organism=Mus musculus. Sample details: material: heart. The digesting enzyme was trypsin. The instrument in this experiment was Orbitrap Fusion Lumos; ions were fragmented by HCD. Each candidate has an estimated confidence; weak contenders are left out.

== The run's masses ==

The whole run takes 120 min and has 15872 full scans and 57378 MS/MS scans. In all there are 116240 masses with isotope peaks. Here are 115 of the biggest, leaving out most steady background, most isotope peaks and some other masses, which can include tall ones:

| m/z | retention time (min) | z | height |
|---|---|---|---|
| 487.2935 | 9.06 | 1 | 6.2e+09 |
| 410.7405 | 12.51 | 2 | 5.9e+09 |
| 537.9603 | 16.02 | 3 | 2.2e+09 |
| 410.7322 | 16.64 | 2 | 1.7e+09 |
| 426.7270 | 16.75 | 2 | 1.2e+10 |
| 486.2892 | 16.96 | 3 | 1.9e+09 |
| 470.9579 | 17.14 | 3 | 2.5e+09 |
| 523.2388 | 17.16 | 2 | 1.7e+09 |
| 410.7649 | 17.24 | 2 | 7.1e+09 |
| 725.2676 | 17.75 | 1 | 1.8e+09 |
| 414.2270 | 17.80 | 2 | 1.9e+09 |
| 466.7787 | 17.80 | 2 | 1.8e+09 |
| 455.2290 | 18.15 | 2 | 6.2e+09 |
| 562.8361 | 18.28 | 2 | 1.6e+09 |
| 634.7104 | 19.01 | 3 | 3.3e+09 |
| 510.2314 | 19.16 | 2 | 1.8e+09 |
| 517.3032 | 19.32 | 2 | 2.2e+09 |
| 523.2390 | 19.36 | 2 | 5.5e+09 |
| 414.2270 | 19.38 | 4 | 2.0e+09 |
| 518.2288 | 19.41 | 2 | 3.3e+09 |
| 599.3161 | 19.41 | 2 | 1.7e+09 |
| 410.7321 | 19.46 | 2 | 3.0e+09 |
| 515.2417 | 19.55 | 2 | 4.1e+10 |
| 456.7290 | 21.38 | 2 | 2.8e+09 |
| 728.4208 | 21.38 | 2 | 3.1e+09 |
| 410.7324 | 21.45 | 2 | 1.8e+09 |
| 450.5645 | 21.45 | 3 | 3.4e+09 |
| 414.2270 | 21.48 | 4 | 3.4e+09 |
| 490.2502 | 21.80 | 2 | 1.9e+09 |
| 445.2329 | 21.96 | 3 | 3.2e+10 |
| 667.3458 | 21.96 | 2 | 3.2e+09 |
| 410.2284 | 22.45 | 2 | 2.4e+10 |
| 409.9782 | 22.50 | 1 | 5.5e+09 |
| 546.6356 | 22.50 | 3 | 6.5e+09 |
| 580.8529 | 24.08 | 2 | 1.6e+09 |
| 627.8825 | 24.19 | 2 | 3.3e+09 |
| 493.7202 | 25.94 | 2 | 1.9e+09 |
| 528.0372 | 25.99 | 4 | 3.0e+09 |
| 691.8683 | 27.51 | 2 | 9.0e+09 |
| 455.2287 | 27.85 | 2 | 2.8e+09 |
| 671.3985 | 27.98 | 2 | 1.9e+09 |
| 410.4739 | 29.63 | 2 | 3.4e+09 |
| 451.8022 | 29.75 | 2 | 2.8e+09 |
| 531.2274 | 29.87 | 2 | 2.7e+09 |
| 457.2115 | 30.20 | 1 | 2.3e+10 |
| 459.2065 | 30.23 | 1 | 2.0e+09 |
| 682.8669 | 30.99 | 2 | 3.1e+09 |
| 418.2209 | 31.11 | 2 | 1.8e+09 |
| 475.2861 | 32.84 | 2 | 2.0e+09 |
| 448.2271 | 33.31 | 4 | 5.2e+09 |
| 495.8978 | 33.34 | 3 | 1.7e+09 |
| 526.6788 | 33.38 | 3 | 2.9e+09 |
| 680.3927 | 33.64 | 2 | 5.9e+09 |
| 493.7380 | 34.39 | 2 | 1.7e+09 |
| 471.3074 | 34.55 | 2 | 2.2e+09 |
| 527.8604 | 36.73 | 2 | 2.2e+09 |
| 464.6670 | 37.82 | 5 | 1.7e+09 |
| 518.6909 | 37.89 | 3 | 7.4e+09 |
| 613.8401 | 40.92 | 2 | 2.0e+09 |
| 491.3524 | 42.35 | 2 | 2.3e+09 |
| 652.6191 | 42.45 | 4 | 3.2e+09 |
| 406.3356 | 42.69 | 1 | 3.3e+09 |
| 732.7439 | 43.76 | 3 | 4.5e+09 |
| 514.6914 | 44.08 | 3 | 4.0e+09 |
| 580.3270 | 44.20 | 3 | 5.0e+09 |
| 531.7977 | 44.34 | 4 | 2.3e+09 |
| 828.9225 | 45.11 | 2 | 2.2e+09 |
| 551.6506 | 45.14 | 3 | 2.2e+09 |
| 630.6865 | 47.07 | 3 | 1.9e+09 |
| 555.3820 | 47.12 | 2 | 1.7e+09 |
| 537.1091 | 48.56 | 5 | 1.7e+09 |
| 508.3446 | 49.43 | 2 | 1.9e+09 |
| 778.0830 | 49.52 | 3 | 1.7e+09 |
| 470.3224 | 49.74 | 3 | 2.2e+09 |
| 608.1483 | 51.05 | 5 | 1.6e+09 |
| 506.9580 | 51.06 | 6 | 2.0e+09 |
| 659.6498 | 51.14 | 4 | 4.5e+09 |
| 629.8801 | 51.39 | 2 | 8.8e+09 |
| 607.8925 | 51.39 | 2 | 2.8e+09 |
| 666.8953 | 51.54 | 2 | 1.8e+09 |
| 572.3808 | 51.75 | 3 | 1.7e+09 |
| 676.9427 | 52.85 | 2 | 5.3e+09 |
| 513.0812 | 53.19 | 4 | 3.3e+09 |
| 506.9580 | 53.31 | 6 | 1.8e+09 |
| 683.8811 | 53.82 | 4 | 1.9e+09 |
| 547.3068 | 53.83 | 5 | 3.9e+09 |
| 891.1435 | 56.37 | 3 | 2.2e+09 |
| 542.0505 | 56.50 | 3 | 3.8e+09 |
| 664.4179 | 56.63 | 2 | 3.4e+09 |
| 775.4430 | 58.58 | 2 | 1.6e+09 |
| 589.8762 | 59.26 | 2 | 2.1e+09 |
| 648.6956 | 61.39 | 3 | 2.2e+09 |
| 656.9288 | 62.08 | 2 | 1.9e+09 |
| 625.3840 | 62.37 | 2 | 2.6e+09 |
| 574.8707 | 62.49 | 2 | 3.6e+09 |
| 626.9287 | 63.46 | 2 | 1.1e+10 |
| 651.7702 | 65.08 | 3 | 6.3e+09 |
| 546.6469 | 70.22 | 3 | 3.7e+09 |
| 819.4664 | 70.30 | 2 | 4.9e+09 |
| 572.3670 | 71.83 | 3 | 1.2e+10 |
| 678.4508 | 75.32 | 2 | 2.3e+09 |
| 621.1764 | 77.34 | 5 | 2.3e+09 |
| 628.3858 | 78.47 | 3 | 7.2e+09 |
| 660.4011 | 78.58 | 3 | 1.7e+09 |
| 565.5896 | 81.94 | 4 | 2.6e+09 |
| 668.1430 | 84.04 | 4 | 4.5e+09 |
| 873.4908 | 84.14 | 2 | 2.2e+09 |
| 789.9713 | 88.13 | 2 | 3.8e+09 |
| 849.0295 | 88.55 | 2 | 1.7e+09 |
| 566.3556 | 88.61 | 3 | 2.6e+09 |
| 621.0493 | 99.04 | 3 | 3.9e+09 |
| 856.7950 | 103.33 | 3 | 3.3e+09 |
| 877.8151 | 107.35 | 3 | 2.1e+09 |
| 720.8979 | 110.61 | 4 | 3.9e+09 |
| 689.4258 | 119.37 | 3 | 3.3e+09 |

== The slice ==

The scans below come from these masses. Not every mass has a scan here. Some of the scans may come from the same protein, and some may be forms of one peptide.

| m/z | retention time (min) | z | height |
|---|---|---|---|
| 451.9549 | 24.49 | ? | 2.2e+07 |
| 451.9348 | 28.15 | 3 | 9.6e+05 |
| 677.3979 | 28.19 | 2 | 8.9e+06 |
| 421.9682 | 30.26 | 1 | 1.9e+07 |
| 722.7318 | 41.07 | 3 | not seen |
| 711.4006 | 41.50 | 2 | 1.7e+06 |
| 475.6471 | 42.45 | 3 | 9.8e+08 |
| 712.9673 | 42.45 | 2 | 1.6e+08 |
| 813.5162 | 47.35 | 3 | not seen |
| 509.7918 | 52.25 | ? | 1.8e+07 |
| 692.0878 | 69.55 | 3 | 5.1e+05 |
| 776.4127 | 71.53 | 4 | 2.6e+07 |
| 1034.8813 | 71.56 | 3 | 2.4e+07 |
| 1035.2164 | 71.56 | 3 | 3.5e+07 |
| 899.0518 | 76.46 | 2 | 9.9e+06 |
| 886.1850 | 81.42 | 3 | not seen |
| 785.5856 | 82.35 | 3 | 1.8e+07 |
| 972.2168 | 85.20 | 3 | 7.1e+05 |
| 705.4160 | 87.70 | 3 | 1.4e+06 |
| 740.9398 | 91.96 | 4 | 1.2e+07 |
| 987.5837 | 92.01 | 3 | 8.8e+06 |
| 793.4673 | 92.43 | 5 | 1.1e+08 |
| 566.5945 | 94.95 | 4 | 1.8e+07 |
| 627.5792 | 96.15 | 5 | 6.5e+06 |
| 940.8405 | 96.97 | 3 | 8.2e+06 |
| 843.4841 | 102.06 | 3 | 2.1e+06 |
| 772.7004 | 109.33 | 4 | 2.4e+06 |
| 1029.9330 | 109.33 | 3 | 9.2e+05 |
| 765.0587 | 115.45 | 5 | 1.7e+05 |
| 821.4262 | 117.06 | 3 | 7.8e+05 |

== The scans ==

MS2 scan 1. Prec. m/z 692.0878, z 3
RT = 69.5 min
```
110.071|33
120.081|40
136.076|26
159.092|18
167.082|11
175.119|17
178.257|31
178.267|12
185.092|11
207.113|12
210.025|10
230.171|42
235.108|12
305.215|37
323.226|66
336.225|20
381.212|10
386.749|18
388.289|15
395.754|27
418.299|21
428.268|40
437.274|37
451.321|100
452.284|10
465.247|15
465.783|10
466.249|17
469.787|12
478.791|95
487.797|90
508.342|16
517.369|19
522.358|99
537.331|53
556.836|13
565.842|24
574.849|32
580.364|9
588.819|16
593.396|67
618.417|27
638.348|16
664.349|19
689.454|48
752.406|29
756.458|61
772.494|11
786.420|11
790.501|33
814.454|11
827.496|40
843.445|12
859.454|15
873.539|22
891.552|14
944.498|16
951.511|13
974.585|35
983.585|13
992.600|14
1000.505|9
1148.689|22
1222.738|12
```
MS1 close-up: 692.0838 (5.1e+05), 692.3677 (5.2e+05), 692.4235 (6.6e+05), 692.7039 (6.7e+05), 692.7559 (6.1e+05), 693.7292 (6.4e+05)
Peaks accounted for:
136.08: immonium Y
305.22: whole tag
418.30: b1
451.32: y1
517.37: b2
522.36: y2
593.40: y3
618.42: b3
689.45: b4
756.46: y4
772.49: b5-H2O
790.50: b5
827.50: y5
873.54: b6-H2O
891.55: b6
974.59: b7-H2O
983.59: y7
992.60: b7
1148.69: b9
Putative peptide: (tmtpro)-LVTATTTVGVAYAAK(tmtpro)
Confidence: 99%
Also possible: -

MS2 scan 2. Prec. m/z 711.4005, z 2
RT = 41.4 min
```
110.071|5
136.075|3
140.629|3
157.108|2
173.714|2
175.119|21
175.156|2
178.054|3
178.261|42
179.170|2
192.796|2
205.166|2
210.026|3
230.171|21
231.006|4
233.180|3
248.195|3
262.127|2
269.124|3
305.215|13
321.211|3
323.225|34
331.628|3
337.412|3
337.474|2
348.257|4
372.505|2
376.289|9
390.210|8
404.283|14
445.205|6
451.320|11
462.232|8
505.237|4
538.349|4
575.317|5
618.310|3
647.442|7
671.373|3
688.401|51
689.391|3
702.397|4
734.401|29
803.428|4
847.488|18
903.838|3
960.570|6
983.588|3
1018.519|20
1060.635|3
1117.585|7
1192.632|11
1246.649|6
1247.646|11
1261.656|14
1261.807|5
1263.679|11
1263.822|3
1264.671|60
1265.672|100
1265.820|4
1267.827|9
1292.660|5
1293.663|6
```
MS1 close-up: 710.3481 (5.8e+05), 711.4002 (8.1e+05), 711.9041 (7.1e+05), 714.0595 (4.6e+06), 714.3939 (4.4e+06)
Peaks accounted for:
157.11: y1-H2O
175.12: y1
305.22: whole tag
376.29: a1
404.28: b1
445.21: y4-NH3
462.23: y4
575.32: y5
671.37: y6-NH3
688.40: y6
702.40: precursor-H2O++
734.40: b4
803.43: y7
847.49: b5
960.57: b6
1018.52: y9
Putative peptide: (tmtpro)-VSQDLIGTER
Confidence: 99%
Also possible: -

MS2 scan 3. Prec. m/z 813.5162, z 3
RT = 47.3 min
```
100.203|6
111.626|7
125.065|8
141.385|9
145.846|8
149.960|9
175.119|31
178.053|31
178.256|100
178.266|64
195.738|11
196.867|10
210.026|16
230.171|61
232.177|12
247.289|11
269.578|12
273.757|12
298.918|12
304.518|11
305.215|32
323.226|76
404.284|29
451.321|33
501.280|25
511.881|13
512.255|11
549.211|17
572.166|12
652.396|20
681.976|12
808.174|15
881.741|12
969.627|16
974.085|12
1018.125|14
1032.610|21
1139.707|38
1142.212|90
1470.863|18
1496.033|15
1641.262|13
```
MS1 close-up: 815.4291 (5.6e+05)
Peaks accounted for: none made
Putative peptide: unassigned

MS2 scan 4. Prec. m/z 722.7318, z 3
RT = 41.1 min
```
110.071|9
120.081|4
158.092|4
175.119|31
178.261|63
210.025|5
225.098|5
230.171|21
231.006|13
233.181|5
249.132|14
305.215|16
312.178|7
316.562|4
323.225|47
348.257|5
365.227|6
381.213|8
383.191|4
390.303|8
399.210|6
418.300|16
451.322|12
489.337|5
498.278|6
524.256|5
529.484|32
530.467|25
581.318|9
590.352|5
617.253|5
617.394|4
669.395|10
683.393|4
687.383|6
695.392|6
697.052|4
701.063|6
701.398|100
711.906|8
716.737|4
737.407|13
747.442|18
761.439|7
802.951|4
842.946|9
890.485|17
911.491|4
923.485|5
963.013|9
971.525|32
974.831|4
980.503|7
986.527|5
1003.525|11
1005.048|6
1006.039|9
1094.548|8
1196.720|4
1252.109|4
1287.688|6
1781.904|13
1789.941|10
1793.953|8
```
Peaks accounted for: none made
Putative peptide: none found

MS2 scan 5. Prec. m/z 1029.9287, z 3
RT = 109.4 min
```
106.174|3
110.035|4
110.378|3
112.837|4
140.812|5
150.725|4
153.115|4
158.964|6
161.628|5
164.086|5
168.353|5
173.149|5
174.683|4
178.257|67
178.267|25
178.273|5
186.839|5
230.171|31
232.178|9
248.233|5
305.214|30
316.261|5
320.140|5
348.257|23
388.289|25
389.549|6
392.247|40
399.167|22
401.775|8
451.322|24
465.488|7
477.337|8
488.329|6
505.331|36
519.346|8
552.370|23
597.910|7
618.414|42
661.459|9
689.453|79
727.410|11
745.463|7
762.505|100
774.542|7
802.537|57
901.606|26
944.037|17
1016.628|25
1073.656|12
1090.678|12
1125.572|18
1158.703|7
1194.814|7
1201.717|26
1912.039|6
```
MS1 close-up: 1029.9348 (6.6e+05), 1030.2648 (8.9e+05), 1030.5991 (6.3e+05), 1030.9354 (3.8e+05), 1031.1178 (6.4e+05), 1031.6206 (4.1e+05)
Peaks accounted for:
305.21: whole tag
392.25: b1
399.17: int(PWD)
451.32: y1
477.34: a2
505.33: b2
552.37: y2
597.91: y5++
618.41: b3
661.46: a4
689.45: b4
727.41: int(MYK(tmtpro))
762.51: y4
774.54: a5
802.54: b5
901.61: b6
944.04: y10++
1016.63: b7
1073.66: b8
1125.57: int(PWDMYK(tmtpro))
1194.81: y5
1201.72: b9
Putative peptide: (tmtpro)-SILALVDGQPWDMYK(tmtpro)PLTK(tmtpro)
Confidence: 99%
Also possible: -

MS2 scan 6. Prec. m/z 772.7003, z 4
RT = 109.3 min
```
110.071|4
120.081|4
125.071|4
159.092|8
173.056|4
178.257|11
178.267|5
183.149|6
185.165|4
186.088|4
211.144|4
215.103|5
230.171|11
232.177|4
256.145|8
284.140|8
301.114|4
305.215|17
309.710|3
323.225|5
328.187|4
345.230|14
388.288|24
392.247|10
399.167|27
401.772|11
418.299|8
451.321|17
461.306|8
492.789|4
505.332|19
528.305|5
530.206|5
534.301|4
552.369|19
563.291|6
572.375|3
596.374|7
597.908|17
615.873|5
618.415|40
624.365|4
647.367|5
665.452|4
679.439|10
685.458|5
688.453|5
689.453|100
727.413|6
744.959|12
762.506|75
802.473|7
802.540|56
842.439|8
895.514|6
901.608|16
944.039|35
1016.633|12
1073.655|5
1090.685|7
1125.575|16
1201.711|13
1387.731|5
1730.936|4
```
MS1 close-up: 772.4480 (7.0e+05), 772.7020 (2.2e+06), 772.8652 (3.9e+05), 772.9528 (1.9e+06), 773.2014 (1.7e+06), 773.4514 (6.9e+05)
The same neutral mass as scan 5, in a different charge state and at about the same time. The peaks in common include that scan's b7, b8, b9, y1, y2, y4, y5++ and y10++.
Peaks accounted for:
159.09: immonium W
173.06: int(DG)
183.15: int(PL-CO)
186.09: int(GQ)
211.14: int(PL)
215.10: int(VD)
256.15: int(PW-CO)
284.14: int(PW)
301.11: int(DGQ)
305.22: whole tag
328.19: int(LVD)
392.25: b1
399.17: int(PWD)
451.32: y1
505.33: b2
530.21: int(PWDM)
552.37: y2
596.37: int(YK(tmtpro))
597.91: y5++
618.42: b3
665.45: y3
679.44: y6++
689.45: b4
727.41: int(MYK(tmtpro))
744.96: y7++
762.51: y4
802.47: y8++
802.54: b5
842.44: int(DMYK(tmtpro))
895.51: y9++
901.61: b6
944.04: y10++
1016.63: b7
1073.66: b8
1125.58: int(PWDMYK(tmtpro))
1201.71: b9
Putative peptide: (tmtpro)-SILALVDGQPWDMYK(tmtpro)PLTK(tmtpro)
Confidence: 99%
Also possible: -

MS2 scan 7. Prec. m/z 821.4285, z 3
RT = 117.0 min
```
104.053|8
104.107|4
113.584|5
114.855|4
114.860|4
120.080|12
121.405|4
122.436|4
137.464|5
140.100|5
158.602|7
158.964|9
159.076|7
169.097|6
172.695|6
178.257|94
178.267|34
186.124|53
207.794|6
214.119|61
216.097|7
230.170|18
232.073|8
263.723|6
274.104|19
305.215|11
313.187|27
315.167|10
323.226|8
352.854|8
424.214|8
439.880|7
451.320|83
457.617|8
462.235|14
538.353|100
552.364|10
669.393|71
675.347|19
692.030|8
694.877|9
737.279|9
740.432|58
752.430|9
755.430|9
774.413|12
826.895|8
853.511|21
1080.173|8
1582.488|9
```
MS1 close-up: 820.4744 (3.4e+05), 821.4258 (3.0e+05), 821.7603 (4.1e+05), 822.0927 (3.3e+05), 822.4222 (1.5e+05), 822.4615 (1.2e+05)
Peaks accounted for:
104.05: immonium M
120.08: immonium F
159.08: int(SA)
186.12: a2
214.12: b2
216.10: int(SQ)
274.10: int(SAD)
305.22: whole tag
313.19: b3
315.17: int(VSQ)
451.32: y1
462.24: int(VSQF)
538.35: y2
669.39: y3
675.35: b6
740.43: y4
774.41: b7
853.51: y5
Putative peptide: NVVSQFVSSMSASADVLAMSK(tmtpro)
Confidence: 90%
Also possible: -

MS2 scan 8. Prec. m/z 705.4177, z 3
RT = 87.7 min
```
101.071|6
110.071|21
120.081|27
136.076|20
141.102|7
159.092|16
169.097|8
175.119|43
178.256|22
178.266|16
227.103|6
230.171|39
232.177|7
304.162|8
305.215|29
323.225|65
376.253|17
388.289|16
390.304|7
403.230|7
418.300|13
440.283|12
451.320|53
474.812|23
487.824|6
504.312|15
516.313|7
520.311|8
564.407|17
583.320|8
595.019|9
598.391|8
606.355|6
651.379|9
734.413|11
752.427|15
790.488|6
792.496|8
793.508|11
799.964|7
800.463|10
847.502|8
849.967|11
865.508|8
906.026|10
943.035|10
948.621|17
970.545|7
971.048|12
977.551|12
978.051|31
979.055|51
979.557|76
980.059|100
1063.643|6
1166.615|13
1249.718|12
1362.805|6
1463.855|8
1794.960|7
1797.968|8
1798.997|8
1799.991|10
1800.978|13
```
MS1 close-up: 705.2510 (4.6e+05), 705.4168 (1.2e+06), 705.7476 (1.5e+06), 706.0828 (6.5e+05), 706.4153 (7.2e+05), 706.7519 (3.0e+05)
Peaks accounted for:
101.07: immonium Q
120.08: immonium F
159.09: immonium W
175.12: y1
304.16: y2
305.22: whole tag
376.25: b1
403.23: y3
474.81: y5++
504.31: b2
516.31: y4
651.38: b3
734.41: b4-H2O
752.43: b4
799.96: b8++
800.46: b8++ isotope
847.50: b5-H2O
865.51: b5
948.62: y5
1063.64: y6
1166.62: b7
1249.72: y7
1362.81: y8
1463.86: y9
Putative peptide: (tmtpro)-AQFTIWDK(tmtpro)LVER
Confidence: 99%
Also possible: -

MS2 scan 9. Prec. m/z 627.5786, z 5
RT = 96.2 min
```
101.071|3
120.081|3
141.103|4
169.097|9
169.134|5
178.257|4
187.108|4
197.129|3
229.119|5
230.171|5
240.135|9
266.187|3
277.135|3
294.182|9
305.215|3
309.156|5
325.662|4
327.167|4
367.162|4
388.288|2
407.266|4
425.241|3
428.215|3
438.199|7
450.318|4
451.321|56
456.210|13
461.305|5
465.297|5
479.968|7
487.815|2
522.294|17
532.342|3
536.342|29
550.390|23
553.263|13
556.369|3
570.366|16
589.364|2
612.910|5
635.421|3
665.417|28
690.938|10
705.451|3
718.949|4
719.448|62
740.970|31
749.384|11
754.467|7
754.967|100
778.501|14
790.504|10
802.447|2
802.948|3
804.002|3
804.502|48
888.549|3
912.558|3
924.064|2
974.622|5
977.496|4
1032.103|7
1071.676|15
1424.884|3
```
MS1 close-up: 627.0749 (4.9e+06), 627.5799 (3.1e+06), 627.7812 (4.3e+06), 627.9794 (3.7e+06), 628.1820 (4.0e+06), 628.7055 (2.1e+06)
Peaks accounted for:
101.07: immonium Q
141.10: int(PA-CO)
169.10: int(PA)
169.13: int(VP-CO)
197.13: int(VP)
229.12: int(LD)
240.14: int(PAA)
294.18: int(PPV)
305.22: whole tag
327.17: int(PAAS)
407.27: int(PPVL)
425.24: int(PVLD)
451.32: y1
456.21: int(PAASE)
461.31: b2
465.30: b7++
487.82: y6++
522.29: int(PPVLD)
532.34: b3
536.34: y7++
550.39: y2
553.26: int(PAASEP)
570.37: b9++
589.36: b4
665.42: y3
690.94: b11++
719.45: b12++
754.97: b13++
778.50: y4
804.50: b14++
888.55: b16++
912.56: b7-NH3
924.06: b17++
974.62: y6
1032.10: b19++
1071.68: y7
Putative peptide: (tmtpro)-GVAGALRPLLQGAVPAASEPPVLDVK(tmtpro)
Confidence: 99%
Also possible: -

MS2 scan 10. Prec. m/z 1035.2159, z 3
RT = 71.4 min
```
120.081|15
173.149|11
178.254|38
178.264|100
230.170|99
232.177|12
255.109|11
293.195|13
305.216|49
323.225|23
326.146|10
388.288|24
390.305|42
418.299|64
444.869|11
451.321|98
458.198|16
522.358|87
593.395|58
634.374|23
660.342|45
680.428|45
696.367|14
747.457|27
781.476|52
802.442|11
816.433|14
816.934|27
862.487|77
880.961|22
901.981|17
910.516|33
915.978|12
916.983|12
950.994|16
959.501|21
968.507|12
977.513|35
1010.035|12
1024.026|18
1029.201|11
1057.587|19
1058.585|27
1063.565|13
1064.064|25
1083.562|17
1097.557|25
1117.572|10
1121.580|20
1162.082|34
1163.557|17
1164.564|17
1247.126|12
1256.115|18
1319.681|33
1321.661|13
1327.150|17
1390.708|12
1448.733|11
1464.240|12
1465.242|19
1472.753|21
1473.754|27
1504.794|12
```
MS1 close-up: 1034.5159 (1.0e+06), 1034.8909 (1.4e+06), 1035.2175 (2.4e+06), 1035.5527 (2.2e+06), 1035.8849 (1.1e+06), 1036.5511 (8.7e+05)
Peaks accounted for:
120.08: immonium F
305.22: whole tag
390.31: a1
418.30: b1
451.32: y1
458.20: int(DDRA)
522.36: y2
593.40: y3
634.37: b3
660.34: b9++
680.43: y4
747.46: b4
781.48: y5
816.43: b12++
816.93: b12++ isotope
862.49: b5
910.52: y6
915.98: b15++
950.99: b16-NH3++
959.50: b16++
977.51: b6
1024.03: b17++
1029.20: precursor-H2O+++
1057.59: y7
1064.06: y18++
1097.56: b18++
1121.58: y19++
1162.08: b19++
1256.12: b21++
1319.68: b9
1327.15: b23++
1390.71: b10
1472.75: y12
1473.75: y12 isotope
Putative peptide: (tmtpro)-LSELDDRADALQAGASQ(deam)FETSAAK(tmtpro)
Confidence: 85%
Also possible: -

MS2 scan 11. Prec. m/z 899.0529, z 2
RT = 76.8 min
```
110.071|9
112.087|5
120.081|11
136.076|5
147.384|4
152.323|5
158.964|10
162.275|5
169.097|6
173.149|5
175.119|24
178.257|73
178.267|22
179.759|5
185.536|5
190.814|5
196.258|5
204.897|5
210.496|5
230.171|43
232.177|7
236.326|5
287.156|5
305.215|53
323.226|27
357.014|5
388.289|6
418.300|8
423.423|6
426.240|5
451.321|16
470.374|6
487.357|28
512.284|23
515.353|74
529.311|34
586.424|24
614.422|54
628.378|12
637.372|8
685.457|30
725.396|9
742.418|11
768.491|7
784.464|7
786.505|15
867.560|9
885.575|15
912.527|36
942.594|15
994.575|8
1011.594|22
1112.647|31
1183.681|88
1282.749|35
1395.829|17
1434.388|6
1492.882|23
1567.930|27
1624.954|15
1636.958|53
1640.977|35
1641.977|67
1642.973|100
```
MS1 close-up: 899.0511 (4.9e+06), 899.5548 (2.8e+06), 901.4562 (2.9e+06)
Peaks accounted for:
112.09: immonium R-NH3
169.10: int(PA)
175.12: y1
305.22: whole tag
487.36: a2
512.28: y5-NH3
515.35: b2
529.31: y5
586.42: a3
614.42: b3
628.38: y6
685.46: b4
725.40: y7-NH3
742.42: y7
768.49: b5-H2O
786.51: b5
867.56: b6-H2O
885.58: b6
912.53: y9
942.59: b7
994.58: y10-NH3
1011.59: y10
1112.65: y11
1183.68: y12
1282.75: y13
1395.83: y14
Putative peptide: (tmtpro)-PLVATVGLNVPASVR
Confidence: 99%
Also possible: -

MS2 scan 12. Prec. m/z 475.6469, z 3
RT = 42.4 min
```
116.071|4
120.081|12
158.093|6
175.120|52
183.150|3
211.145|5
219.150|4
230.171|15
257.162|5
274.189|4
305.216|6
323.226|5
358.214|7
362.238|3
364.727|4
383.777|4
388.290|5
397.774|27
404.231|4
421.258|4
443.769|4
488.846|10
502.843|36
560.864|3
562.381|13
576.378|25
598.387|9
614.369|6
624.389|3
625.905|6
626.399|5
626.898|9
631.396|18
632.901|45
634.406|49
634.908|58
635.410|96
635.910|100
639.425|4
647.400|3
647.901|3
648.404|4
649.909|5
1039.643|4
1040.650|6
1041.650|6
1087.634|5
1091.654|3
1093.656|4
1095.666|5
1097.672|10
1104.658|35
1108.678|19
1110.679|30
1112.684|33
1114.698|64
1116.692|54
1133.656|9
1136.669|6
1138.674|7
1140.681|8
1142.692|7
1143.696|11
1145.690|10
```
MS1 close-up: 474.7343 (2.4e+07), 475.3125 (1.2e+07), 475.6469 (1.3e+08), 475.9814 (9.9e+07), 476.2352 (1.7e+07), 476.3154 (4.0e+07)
Peaks accounted for:
120.08: immonium F
158.09: y1-NH3
175.12: y1
257.16: y2-NH3
274.19: y2
305.22: whole tag
358.21: int(PLF)
362.24: b1
397.77: b2++
404.23: y3-NH3
421.26: y3
502.84: b4++
576.38: b5++
614.37: y5-NH3
631.40: y5
Putative peptide: (tmtpro)-GK(tmtpro)PLFVR
Confidence: 99%
Also possible: -

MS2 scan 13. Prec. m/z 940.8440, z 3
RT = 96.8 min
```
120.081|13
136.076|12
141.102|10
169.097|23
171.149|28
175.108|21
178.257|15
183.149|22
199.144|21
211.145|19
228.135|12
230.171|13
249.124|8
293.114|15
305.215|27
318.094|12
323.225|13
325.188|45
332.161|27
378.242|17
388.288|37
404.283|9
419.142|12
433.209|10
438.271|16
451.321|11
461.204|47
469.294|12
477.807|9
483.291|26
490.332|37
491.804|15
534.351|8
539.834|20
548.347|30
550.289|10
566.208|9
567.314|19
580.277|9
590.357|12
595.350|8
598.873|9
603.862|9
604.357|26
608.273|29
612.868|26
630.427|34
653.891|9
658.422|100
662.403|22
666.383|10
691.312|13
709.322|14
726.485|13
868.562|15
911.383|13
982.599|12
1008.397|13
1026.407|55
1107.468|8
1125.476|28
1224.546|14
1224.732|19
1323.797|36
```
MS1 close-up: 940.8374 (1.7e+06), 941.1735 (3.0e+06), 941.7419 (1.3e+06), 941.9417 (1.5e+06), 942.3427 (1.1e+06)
Peaks accounted for:
120.08: immonium F
136.08: immonium Y
175.11: y2
305.22: whole tag
318.09: int(SDD)
325.19: int(PLN)
332.16: int(PAY)
378.24: b5++
419.14: int(TSDD)
438.27: int(PLNL)
461.20: int(PAYE)
483.29: b7-NH3++
490.33: b2
491.80: b7++
539.83: b8-NH3++
548.35: b8++
567.31: int(PLNLE)
603.86: b9-H2O++
604.36: b9-NH3++
608.27: int(PAYEF)
612.87: b9++
630.43: a4
653.89: b10-NH3++
658.42: b4
662.40: b10++
666.38: int(PLNLEV)
709.32: int(PAYEFT)
868.56: b6
982.60: b7
1224.73: b9
1323.80: b10
Putative peptide: K(tmtpro)GPAPLNLEVPAYEFTSDDVVVVG
Confidence: 65%
Also possible: (tmtpro)-KGPAPLNLEVPAYEFTSDDVVVVG (25%)
The peaks do not settle the modification site.

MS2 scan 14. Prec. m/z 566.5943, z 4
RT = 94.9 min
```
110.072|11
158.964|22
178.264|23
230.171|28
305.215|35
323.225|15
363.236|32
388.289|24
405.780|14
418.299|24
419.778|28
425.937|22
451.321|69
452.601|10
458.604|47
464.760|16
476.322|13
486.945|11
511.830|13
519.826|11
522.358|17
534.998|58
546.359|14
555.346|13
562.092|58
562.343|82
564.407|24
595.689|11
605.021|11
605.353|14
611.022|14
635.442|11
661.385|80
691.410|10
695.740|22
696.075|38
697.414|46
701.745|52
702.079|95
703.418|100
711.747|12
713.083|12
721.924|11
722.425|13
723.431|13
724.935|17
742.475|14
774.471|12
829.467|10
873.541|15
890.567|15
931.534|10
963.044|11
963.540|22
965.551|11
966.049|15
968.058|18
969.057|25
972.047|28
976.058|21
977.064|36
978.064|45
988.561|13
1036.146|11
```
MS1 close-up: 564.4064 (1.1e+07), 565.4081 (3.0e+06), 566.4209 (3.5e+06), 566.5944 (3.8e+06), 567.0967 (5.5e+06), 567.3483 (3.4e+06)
Peaks accounted for: none made
Putative peptide: unidentified

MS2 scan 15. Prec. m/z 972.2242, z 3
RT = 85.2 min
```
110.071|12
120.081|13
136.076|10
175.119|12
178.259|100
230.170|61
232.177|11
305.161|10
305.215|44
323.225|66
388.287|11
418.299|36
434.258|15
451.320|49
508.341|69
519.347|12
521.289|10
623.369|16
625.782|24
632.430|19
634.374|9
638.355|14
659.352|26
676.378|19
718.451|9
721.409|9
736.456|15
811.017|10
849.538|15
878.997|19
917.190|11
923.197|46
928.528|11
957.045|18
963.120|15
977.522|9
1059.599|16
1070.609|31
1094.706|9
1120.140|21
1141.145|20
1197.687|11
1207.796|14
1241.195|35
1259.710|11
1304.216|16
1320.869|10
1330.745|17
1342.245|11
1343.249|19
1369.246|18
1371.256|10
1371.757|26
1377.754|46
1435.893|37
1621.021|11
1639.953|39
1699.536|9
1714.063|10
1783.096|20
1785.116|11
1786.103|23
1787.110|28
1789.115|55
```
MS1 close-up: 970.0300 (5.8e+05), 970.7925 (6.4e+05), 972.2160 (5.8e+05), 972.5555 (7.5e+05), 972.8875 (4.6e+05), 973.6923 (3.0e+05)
Peaks accounted for:
120.08: immonium F
305.16: y2-NH3
305.22: whole tag
434.26: b1
521.29: b2
634.37: b3
638.36: b10++
659.35: y6-NH3
676.38: y6
721.41: b4
879.00: b15++
928.53: b16++
957.05: b17++
977.52: b7
1059.60: y10
1070.61: b19++
1120.14: b20++
1141.15: y23++
1197.69: y24++
1241.20: y25++
1259.71: y12
1330.75: y13
1639.95: y16
Putative peptide: (tmtpro)-ESLSGQAAARPLVATVGLNVPASVRF
Confidence: 99%
Also possible: -

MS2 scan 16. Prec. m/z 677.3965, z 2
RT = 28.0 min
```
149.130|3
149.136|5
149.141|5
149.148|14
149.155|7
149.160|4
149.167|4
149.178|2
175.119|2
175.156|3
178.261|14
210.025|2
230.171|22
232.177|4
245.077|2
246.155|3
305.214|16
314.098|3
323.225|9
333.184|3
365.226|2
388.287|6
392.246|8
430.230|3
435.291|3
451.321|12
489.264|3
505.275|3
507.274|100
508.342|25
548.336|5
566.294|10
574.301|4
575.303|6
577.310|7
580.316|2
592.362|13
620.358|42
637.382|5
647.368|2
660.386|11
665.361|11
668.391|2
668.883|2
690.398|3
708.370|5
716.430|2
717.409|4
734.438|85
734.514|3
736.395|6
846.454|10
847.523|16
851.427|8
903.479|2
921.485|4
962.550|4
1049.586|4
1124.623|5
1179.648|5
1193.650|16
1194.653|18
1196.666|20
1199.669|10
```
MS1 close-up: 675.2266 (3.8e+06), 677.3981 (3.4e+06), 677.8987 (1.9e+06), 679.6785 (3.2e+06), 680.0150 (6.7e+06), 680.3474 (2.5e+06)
Peaks accounted for:
305.21: whole tag
392.25: b1
451.32: y1
489.26: b2-H2O
507.27: b2
508.34: y2
592.36: a3
620.36: b3
637.38: y3
668.39: precursor-H2O++
668.88: precursor-NH3++
716.43: y4-H2O
717.41: b4
734.44: y4
846.45: b5
847.52: y5
903.48: b6
962.55: y6
Putative peptide: (tmtpro)-SDIPEGK(tmtpro)
Confidence: 99%
Also possible: -

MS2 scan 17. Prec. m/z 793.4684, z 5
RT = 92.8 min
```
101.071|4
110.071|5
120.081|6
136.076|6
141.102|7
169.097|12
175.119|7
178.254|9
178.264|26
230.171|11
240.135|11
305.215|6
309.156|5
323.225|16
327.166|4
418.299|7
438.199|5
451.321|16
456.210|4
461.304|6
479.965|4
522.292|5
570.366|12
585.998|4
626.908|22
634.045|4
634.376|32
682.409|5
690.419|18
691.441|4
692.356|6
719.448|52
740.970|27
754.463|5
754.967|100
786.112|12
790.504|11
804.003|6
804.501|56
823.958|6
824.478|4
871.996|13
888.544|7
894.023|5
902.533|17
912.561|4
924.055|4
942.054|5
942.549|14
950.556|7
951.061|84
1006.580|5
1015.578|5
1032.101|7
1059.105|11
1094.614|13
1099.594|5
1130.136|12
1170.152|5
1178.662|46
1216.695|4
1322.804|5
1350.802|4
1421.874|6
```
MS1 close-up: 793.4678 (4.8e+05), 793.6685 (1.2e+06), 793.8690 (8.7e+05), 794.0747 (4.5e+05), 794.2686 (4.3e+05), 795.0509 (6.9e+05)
Relative to scan 9, the neutral mass is about 829.45 Da heavier. Shared peaks include that scan's b2, b9++, b12++, b13++, b14++, b16++ and b19++. Moved by the same mass, divided by the ion's charge: scan 9's y6++ to 902.53 (y12++ here), y7++ to 951.06 (y13++ here).
Peaks accounted for:
101.07: immonium Q
120.08: immonium F
141.10: int(PA-CO)
169.10: int(PA)
175.12: y1
240.14: int(PAA)
305.22: whole tag
327.17: int(PAAS)
456.21: int(PAASE)
461.30: b2
522.29: int(PPVLD)
570.37: b9++
626.91: b10++
634.38: y13+++
690.42: y8++
692.36: y5
719.45: b12++
754.97: b13++
786.11: y18+++
804.50: b14++
888.54: b16++
894.02: y12-NH3++
902.53: y12++
912.56: b7-NH3
942.05: y13-H2O++
942.55: y13-NH3++
951.06: y13++
1006.58: y14-H2O++
1015.58: y14++
1032.10: b19++
1059.11: y15++
1094.61: y16++
1130.14: y17++
1178.66: y18++
Putative peptide: (tmtpro)-GVAGALRPLLQGAVPAASEPPVLDVK(tmtpro)RPFLC(cam)R
Confidence: 90%
Also possible: -

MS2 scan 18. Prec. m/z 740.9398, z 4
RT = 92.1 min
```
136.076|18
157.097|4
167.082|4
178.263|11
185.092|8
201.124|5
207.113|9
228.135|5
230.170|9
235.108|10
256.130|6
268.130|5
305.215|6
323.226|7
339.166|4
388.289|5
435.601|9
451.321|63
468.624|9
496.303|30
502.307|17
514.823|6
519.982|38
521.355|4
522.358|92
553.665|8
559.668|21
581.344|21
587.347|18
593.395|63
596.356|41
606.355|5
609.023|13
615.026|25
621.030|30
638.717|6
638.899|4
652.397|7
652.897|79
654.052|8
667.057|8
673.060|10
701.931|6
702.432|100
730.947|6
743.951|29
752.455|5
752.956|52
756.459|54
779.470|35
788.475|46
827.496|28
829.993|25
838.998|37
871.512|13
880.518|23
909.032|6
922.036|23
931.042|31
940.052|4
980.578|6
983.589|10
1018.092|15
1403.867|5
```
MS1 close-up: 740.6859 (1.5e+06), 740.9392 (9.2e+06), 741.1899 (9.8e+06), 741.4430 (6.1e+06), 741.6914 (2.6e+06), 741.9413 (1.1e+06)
Compared with scan 1, this peptide measures about 886.49 Da heavier. Shared peaks include that scan's y1, y2, y3, y4, y5 and y7. Moved by the same mass: that scan's b2 to 1403.87 (b7 here).
Peaks accounted for:
136.08: immonium Y
157.10: int(VG)
201.12: int(VT)
207.11: int(FS-CO)
228.14: int(GVA)
235.11: int(FS)
305.22: whole tag
451.32: y1
514.82: b4++
522.36: y2
587.35: b5-H2O++
593.40: y3
596.36: b5++
652.90: b6++
702.43: b7++
743.95: b8-H2O++
752.96: b8++
756.46: y4
779.47: b9-H2O++
788.48: b9++
827.50: y5
829.99: b10-H2O++
839.00: b10++
880.52: b11-H2O++
931.04: b12-H2O++
940.05: b12++
980.58: b13-H2O++
983.59: y7
1018.09: b14++
1403.87: b7
Putative peptide: (tmtpro)-K(tmtpro)GFSYLVTATTTVGVAYAAK(tmtpro)
Confidence: 99%
Also possible: -

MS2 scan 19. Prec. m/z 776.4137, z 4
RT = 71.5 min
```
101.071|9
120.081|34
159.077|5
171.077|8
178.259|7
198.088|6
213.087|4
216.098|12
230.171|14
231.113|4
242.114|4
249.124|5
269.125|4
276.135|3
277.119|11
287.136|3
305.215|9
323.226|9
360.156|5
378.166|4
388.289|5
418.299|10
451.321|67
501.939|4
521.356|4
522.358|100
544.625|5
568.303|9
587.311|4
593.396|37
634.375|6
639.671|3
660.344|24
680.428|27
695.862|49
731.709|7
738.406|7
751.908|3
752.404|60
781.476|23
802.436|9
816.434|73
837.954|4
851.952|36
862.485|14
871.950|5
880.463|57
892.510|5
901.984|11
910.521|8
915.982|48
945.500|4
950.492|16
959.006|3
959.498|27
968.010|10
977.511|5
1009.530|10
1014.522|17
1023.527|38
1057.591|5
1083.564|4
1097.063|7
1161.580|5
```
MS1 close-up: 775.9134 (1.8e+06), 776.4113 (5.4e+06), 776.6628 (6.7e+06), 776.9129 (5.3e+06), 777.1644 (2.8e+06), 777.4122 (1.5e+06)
Against scan 10, the neutral mass is about 1.00 Da lighter. The peaks in common include scan 10's b16++, y1, y2, y3, y4, y5, y6 and y7. Shifted by that mass, divided by the ion's charge: that scan's b17++ to 1023.53, b18++ to 1097.06, b19++ to 1161.58.
Peaks accounted for:
101.07: immonium Q
120.08: immonium F
159.08: int(AS)
198.09: int(SQ-H2O)
216.10: int(SQ)
249.12: int(FE-CO)
269.13: int(ASQ-H2O)
276.14: int(QF)
277.12: int(FE)
287.14: int(ASQ)
305.22: whole tag
360.16: int(FET-H2O)
378.17: int(FET)
418.30: b1
451.32: y1
522.36: y2
593.40: y3
634.38: b3
660.34: b9++
680.43: y4
695.86: b10++
752.40: b11++
781.48: y5
816.43: b12++
851.95: b13++
862.49: b5
871.95: b14-NH3++
880.46: b14++
892.51: y6-H2O
910.52: y6
915.98: b15++
950.49: b16-H2O++
959.50: b16++
977.51: b6
1014.52: b17-H2O++
1023.53: b17++
1057.59: y7
1097.06: b18++
1161.58: b19++
Putative peptide: (tmtpro)-LSELDDRADALQAGASQFETSAAK(tmtpro)
Confidence: 99%
Also possible: -

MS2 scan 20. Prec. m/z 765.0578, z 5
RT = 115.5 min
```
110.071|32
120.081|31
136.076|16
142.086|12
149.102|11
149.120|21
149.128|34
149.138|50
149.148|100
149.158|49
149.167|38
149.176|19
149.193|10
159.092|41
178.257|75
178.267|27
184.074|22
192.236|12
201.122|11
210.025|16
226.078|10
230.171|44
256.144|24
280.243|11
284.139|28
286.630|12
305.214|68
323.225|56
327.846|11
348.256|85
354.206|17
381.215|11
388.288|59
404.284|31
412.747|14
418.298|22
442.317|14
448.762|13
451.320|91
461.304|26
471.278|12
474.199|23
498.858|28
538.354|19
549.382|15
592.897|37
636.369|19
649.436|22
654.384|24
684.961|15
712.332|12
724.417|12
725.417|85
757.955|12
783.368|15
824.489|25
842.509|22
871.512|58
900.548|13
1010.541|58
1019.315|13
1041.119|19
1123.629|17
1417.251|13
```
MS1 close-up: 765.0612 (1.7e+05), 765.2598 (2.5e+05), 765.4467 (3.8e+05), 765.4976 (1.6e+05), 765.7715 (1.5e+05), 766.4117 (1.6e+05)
Peaks accounted for:
136.08: immonium Y
159.09: immonium W
305.21: whole tag
404.28: b1
442.32: y2++
451.32: y1
498.86: y3++
549.38: y4++
592.90: y5++
636.37: b3-H2O
649.44: y6++
654.38: b3
684.96: y7++
712.33: int(PWLGEE)
725.42: b4
824.49: b5
842.51: y10++
871.51: b10++
1010.54: b7
1123.63: b8
Putative peptide: (tmtpro)-VYSAVADLWK(tmtpro)PWLGEEAISTLK(tmtpro)K(tmtpro)
Confidence: 99%
Also possible: -

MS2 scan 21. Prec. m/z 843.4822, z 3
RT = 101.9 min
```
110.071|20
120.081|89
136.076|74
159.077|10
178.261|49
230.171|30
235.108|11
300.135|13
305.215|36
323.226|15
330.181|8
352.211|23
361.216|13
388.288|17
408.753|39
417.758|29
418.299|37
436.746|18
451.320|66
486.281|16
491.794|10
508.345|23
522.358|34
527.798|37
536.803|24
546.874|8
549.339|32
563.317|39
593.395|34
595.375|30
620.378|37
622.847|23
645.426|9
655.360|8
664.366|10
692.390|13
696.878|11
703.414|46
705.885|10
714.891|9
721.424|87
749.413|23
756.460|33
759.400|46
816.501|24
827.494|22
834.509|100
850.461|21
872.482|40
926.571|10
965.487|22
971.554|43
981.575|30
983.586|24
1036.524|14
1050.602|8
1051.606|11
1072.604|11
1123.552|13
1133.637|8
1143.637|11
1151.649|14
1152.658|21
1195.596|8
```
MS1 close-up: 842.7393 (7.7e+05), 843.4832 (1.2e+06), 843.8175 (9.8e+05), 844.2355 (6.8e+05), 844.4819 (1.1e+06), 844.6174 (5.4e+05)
Relative to scan 18, the neutral mass is about 432.31 Da lighter. Shared peaks include scan 18's y1, y2, y3, y4, y5 and y7. Shifted by that mass: scan 18's b7 to 971.55 (b6 here).
Peaks accounted for:
120.08: immonium F
136.08: immonium Y
305.22: whole tag
451.32: y1
522.36: y2
593.40: y3
756.46: y4
759.40: b4
827.49: y5
872.48: b5
926.57: y6
971.55: b6
983.59: y7
1072.60: b7
1143.64: b8
Putative peptide: (tmtpro)-GFSYLVTATTTVGVAYAAK(tmtpro)
Confidence: 99%
Also possible: -

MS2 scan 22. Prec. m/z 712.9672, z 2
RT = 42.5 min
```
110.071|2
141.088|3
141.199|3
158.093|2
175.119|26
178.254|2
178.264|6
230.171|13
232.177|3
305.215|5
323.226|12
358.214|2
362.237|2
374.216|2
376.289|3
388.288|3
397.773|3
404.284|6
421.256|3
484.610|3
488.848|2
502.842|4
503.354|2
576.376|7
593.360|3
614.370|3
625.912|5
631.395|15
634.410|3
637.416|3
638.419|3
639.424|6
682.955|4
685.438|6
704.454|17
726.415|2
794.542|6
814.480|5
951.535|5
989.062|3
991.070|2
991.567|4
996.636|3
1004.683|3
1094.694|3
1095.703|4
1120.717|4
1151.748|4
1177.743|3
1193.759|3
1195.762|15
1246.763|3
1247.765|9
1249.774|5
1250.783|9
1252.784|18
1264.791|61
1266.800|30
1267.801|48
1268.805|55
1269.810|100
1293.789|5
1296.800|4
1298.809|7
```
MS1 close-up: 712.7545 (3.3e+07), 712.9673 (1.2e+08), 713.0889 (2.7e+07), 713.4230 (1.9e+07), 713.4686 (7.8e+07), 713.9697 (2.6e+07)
The same neutral mass as scan 12, at another charge and at about the same time. Recurring here: scan 12's b1, b4++, b5++, y1, y3 and y5.
Peaks accounted for:
158.09: y1-NH3
175.12: y1
305.22: whole tag
362.24: b1
421.26: y3
502.84: b4++
576.38: b5++
614.37: y5-NH3
625.91: b6++
631.40: y5
704.45: precursor-NH3++
794.54: b2
1004.68: b4
1151.75: b5
Putative peptide: (tmtpro)-GK(tmtpro)PLFVR
Confidence: 98%
Also possible: -

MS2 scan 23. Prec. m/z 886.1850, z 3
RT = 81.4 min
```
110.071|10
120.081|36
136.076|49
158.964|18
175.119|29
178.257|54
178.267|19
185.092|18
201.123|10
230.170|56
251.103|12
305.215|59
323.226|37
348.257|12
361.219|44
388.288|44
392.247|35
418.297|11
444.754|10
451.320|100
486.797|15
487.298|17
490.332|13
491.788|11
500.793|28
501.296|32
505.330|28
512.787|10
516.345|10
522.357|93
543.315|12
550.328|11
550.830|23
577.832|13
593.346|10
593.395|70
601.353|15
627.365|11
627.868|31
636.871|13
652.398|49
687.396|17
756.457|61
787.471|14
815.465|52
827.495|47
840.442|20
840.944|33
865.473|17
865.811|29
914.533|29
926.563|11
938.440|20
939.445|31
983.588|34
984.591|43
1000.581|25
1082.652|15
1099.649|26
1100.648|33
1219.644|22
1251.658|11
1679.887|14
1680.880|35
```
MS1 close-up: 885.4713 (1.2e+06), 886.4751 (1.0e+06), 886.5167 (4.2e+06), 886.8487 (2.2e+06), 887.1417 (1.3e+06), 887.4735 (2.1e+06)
Relative to scan 18, this peptide measures about 304.20 Da lighter. Shared peaks include that scan's y1, y2, y3, y4, y5 and y7. Moved by the same mass, divided by the ion's charge: that scan's b6++ to 500.79, b7 to 1099.65, b7++ to 550.33.
Peaks accounted for:
120.08: immonium F
136.08: immonium Y
305.22: whole tag
451.32: y1
490.33: b2
491.79: b6-H2O++
500.79: b6++
501.30: b6++ isotope
505.33: y2-NH3
522.36: y2
550.33: b7++
593.40: y3
627.37: b9-H2O++
756.46: y4
827.50: y5
926.56: y6
983.59: y7
1000.58: b6
1082.65: y8
1099.65: b7
1100.65: b7 isotope
Putative peptide: K(tmtpro)GFSYLVTATTTVGVAYAAK(tmtpro)
Confidence: 85%
Also possible: (tmtpro)-KGFSYLVTATTTVGVAYAAK(tmtpro) (10%)
The peaks do not settle the modification site.

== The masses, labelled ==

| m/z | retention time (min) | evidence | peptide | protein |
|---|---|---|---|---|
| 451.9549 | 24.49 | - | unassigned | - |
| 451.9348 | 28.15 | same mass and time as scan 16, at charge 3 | (tmtpro)-SDIPEGK(tmtpro) | Uqcrfs1 |
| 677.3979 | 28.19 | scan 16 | (tmtpro)-SDIPEGK(tmtpro) | Uqcrfs1 |
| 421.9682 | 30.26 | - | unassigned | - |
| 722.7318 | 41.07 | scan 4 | unassigned | - |
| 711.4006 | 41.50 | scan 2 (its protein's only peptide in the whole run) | (tmtpro)-VSQDLIGTER | Ikbip (rests on one peptide) |
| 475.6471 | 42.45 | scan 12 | (tmtpro)-GK(tmtpro)PLFVR | Uqcrfs1 |
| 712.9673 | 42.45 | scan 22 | (tmtpro)-GK(tmtpro)PLFVR | Uqcrfs1 |
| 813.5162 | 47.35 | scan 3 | unassigned | - |
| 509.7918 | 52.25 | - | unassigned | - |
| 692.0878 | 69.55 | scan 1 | (tmtpro)-LVTATTTVGVAYAAK(tmtpro) | Uqcrfs1 |
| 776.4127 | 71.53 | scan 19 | (tmtpro)-LSELDDRADALQAGASQFETSAAK(tmtpro) | Vamp3 (or a close relative) |
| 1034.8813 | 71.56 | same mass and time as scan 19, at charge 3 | (tmtpro)-LSELDDRADALQAGASQFETSAAK(tmtpro) | Vamp3 (or a close relative) |
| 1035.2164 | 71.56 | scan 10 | (tmtpro)-LSELDDRADALQAGASQ(deam)FETSAAK(tmtpro) | Vamp3 (or a close relative) |
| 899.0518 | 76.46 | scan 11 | (tmtpro)-PLVATVGLNVPASVR | Uqcrfs1 |
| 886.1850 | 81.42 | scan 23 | K(tmtpro)GFSYLVTATTTVGVAYAAK(tmtpro) (site uncertain) | Uqcrfs1 |
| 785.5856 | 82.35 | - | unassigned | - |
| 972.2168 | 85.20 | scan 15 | (tmtpro)-ESLSGQAAARPLVATVGLNVPASVRF | Uqcrfs1 |
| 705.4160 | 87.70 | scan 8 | (tmtpro)-AQFTIWDK(tmtpro)LVER | Mrpl39 |
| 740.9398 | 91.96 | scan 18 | (tmtpro)-K(tmtpro)GFSYLVTATTTVGVAYAAK(tmtpro) | Uqcrfs1 |
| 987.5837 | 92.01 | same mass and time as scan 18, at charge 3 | (tmtpro)-K(tmtpro)GFSYLVTATTTVGVAYAAK(tmtpro) | Uqcrfs1 |
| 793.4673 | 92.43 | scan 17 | (tmtpro)-GVAGALRPLLQGAVPAASEPPVLDVK(tmtpro)RPFLC(cam)R | Uqcrfs1 |
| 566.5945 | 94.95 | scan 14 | unassigned | - |
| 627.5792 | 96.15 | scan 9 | (tmtpro)-GVAGALRPLLQGAVPAASEPPVLDVK(tmtpro) | Uqcrfs1 |
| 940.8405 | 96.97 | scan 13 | K(tmtpro)GPAPLNLEVPAYEFTSDDVVVVG (site uncertain) | Uqcrfs1 |
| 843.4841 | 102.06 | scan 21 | (tmtpro)-GFSYLVTATTTVGVAYAAK(tmtpro) | Uqcrfs1 |
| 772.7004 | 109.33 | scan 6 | (tmtpro)-SILALVDGQPWDMYK(tmtpro)PLTK(tmtpro) | Mrpl39 |
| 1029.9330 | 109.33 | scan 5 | (tmtpro)-SILALVDGQPWDMYK(tmtpro)PLTK(tmtpro) | Mrpl39 |
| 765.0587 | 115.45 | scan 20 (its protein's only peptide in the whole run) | (tmtpro)-VYSAVADLWK(tmtpro)PWLGEEAISTLK(tmtpro)K(tmtpro) | Smpdl3a (rests on one peptide) |
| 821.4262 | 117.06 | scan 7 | NVVSQFVSSMSASADVLAMSK(tmtpro) | Uqcrfs1 |

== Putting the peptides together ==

- Scans 1, 7, 9, 11, 12, 13, 15, 16, 17, 18, 21, 22 and 23: 11 peptides of Cytochrome b-c1 complex subunit Rieske, mitochondrial (Uqcrfs1, Q9CR68). These scans cover residues 21-78, 111-151, 157-163, 171-177 and 251-274 of its 274 residues.
- Scans 5, 6 and 8: 2 peptides of Large ribosomal subunit protein mL39 (Mrpl39, Q9JKF7). These scans cover residues 100-118 and 305-316 of its 336 residues.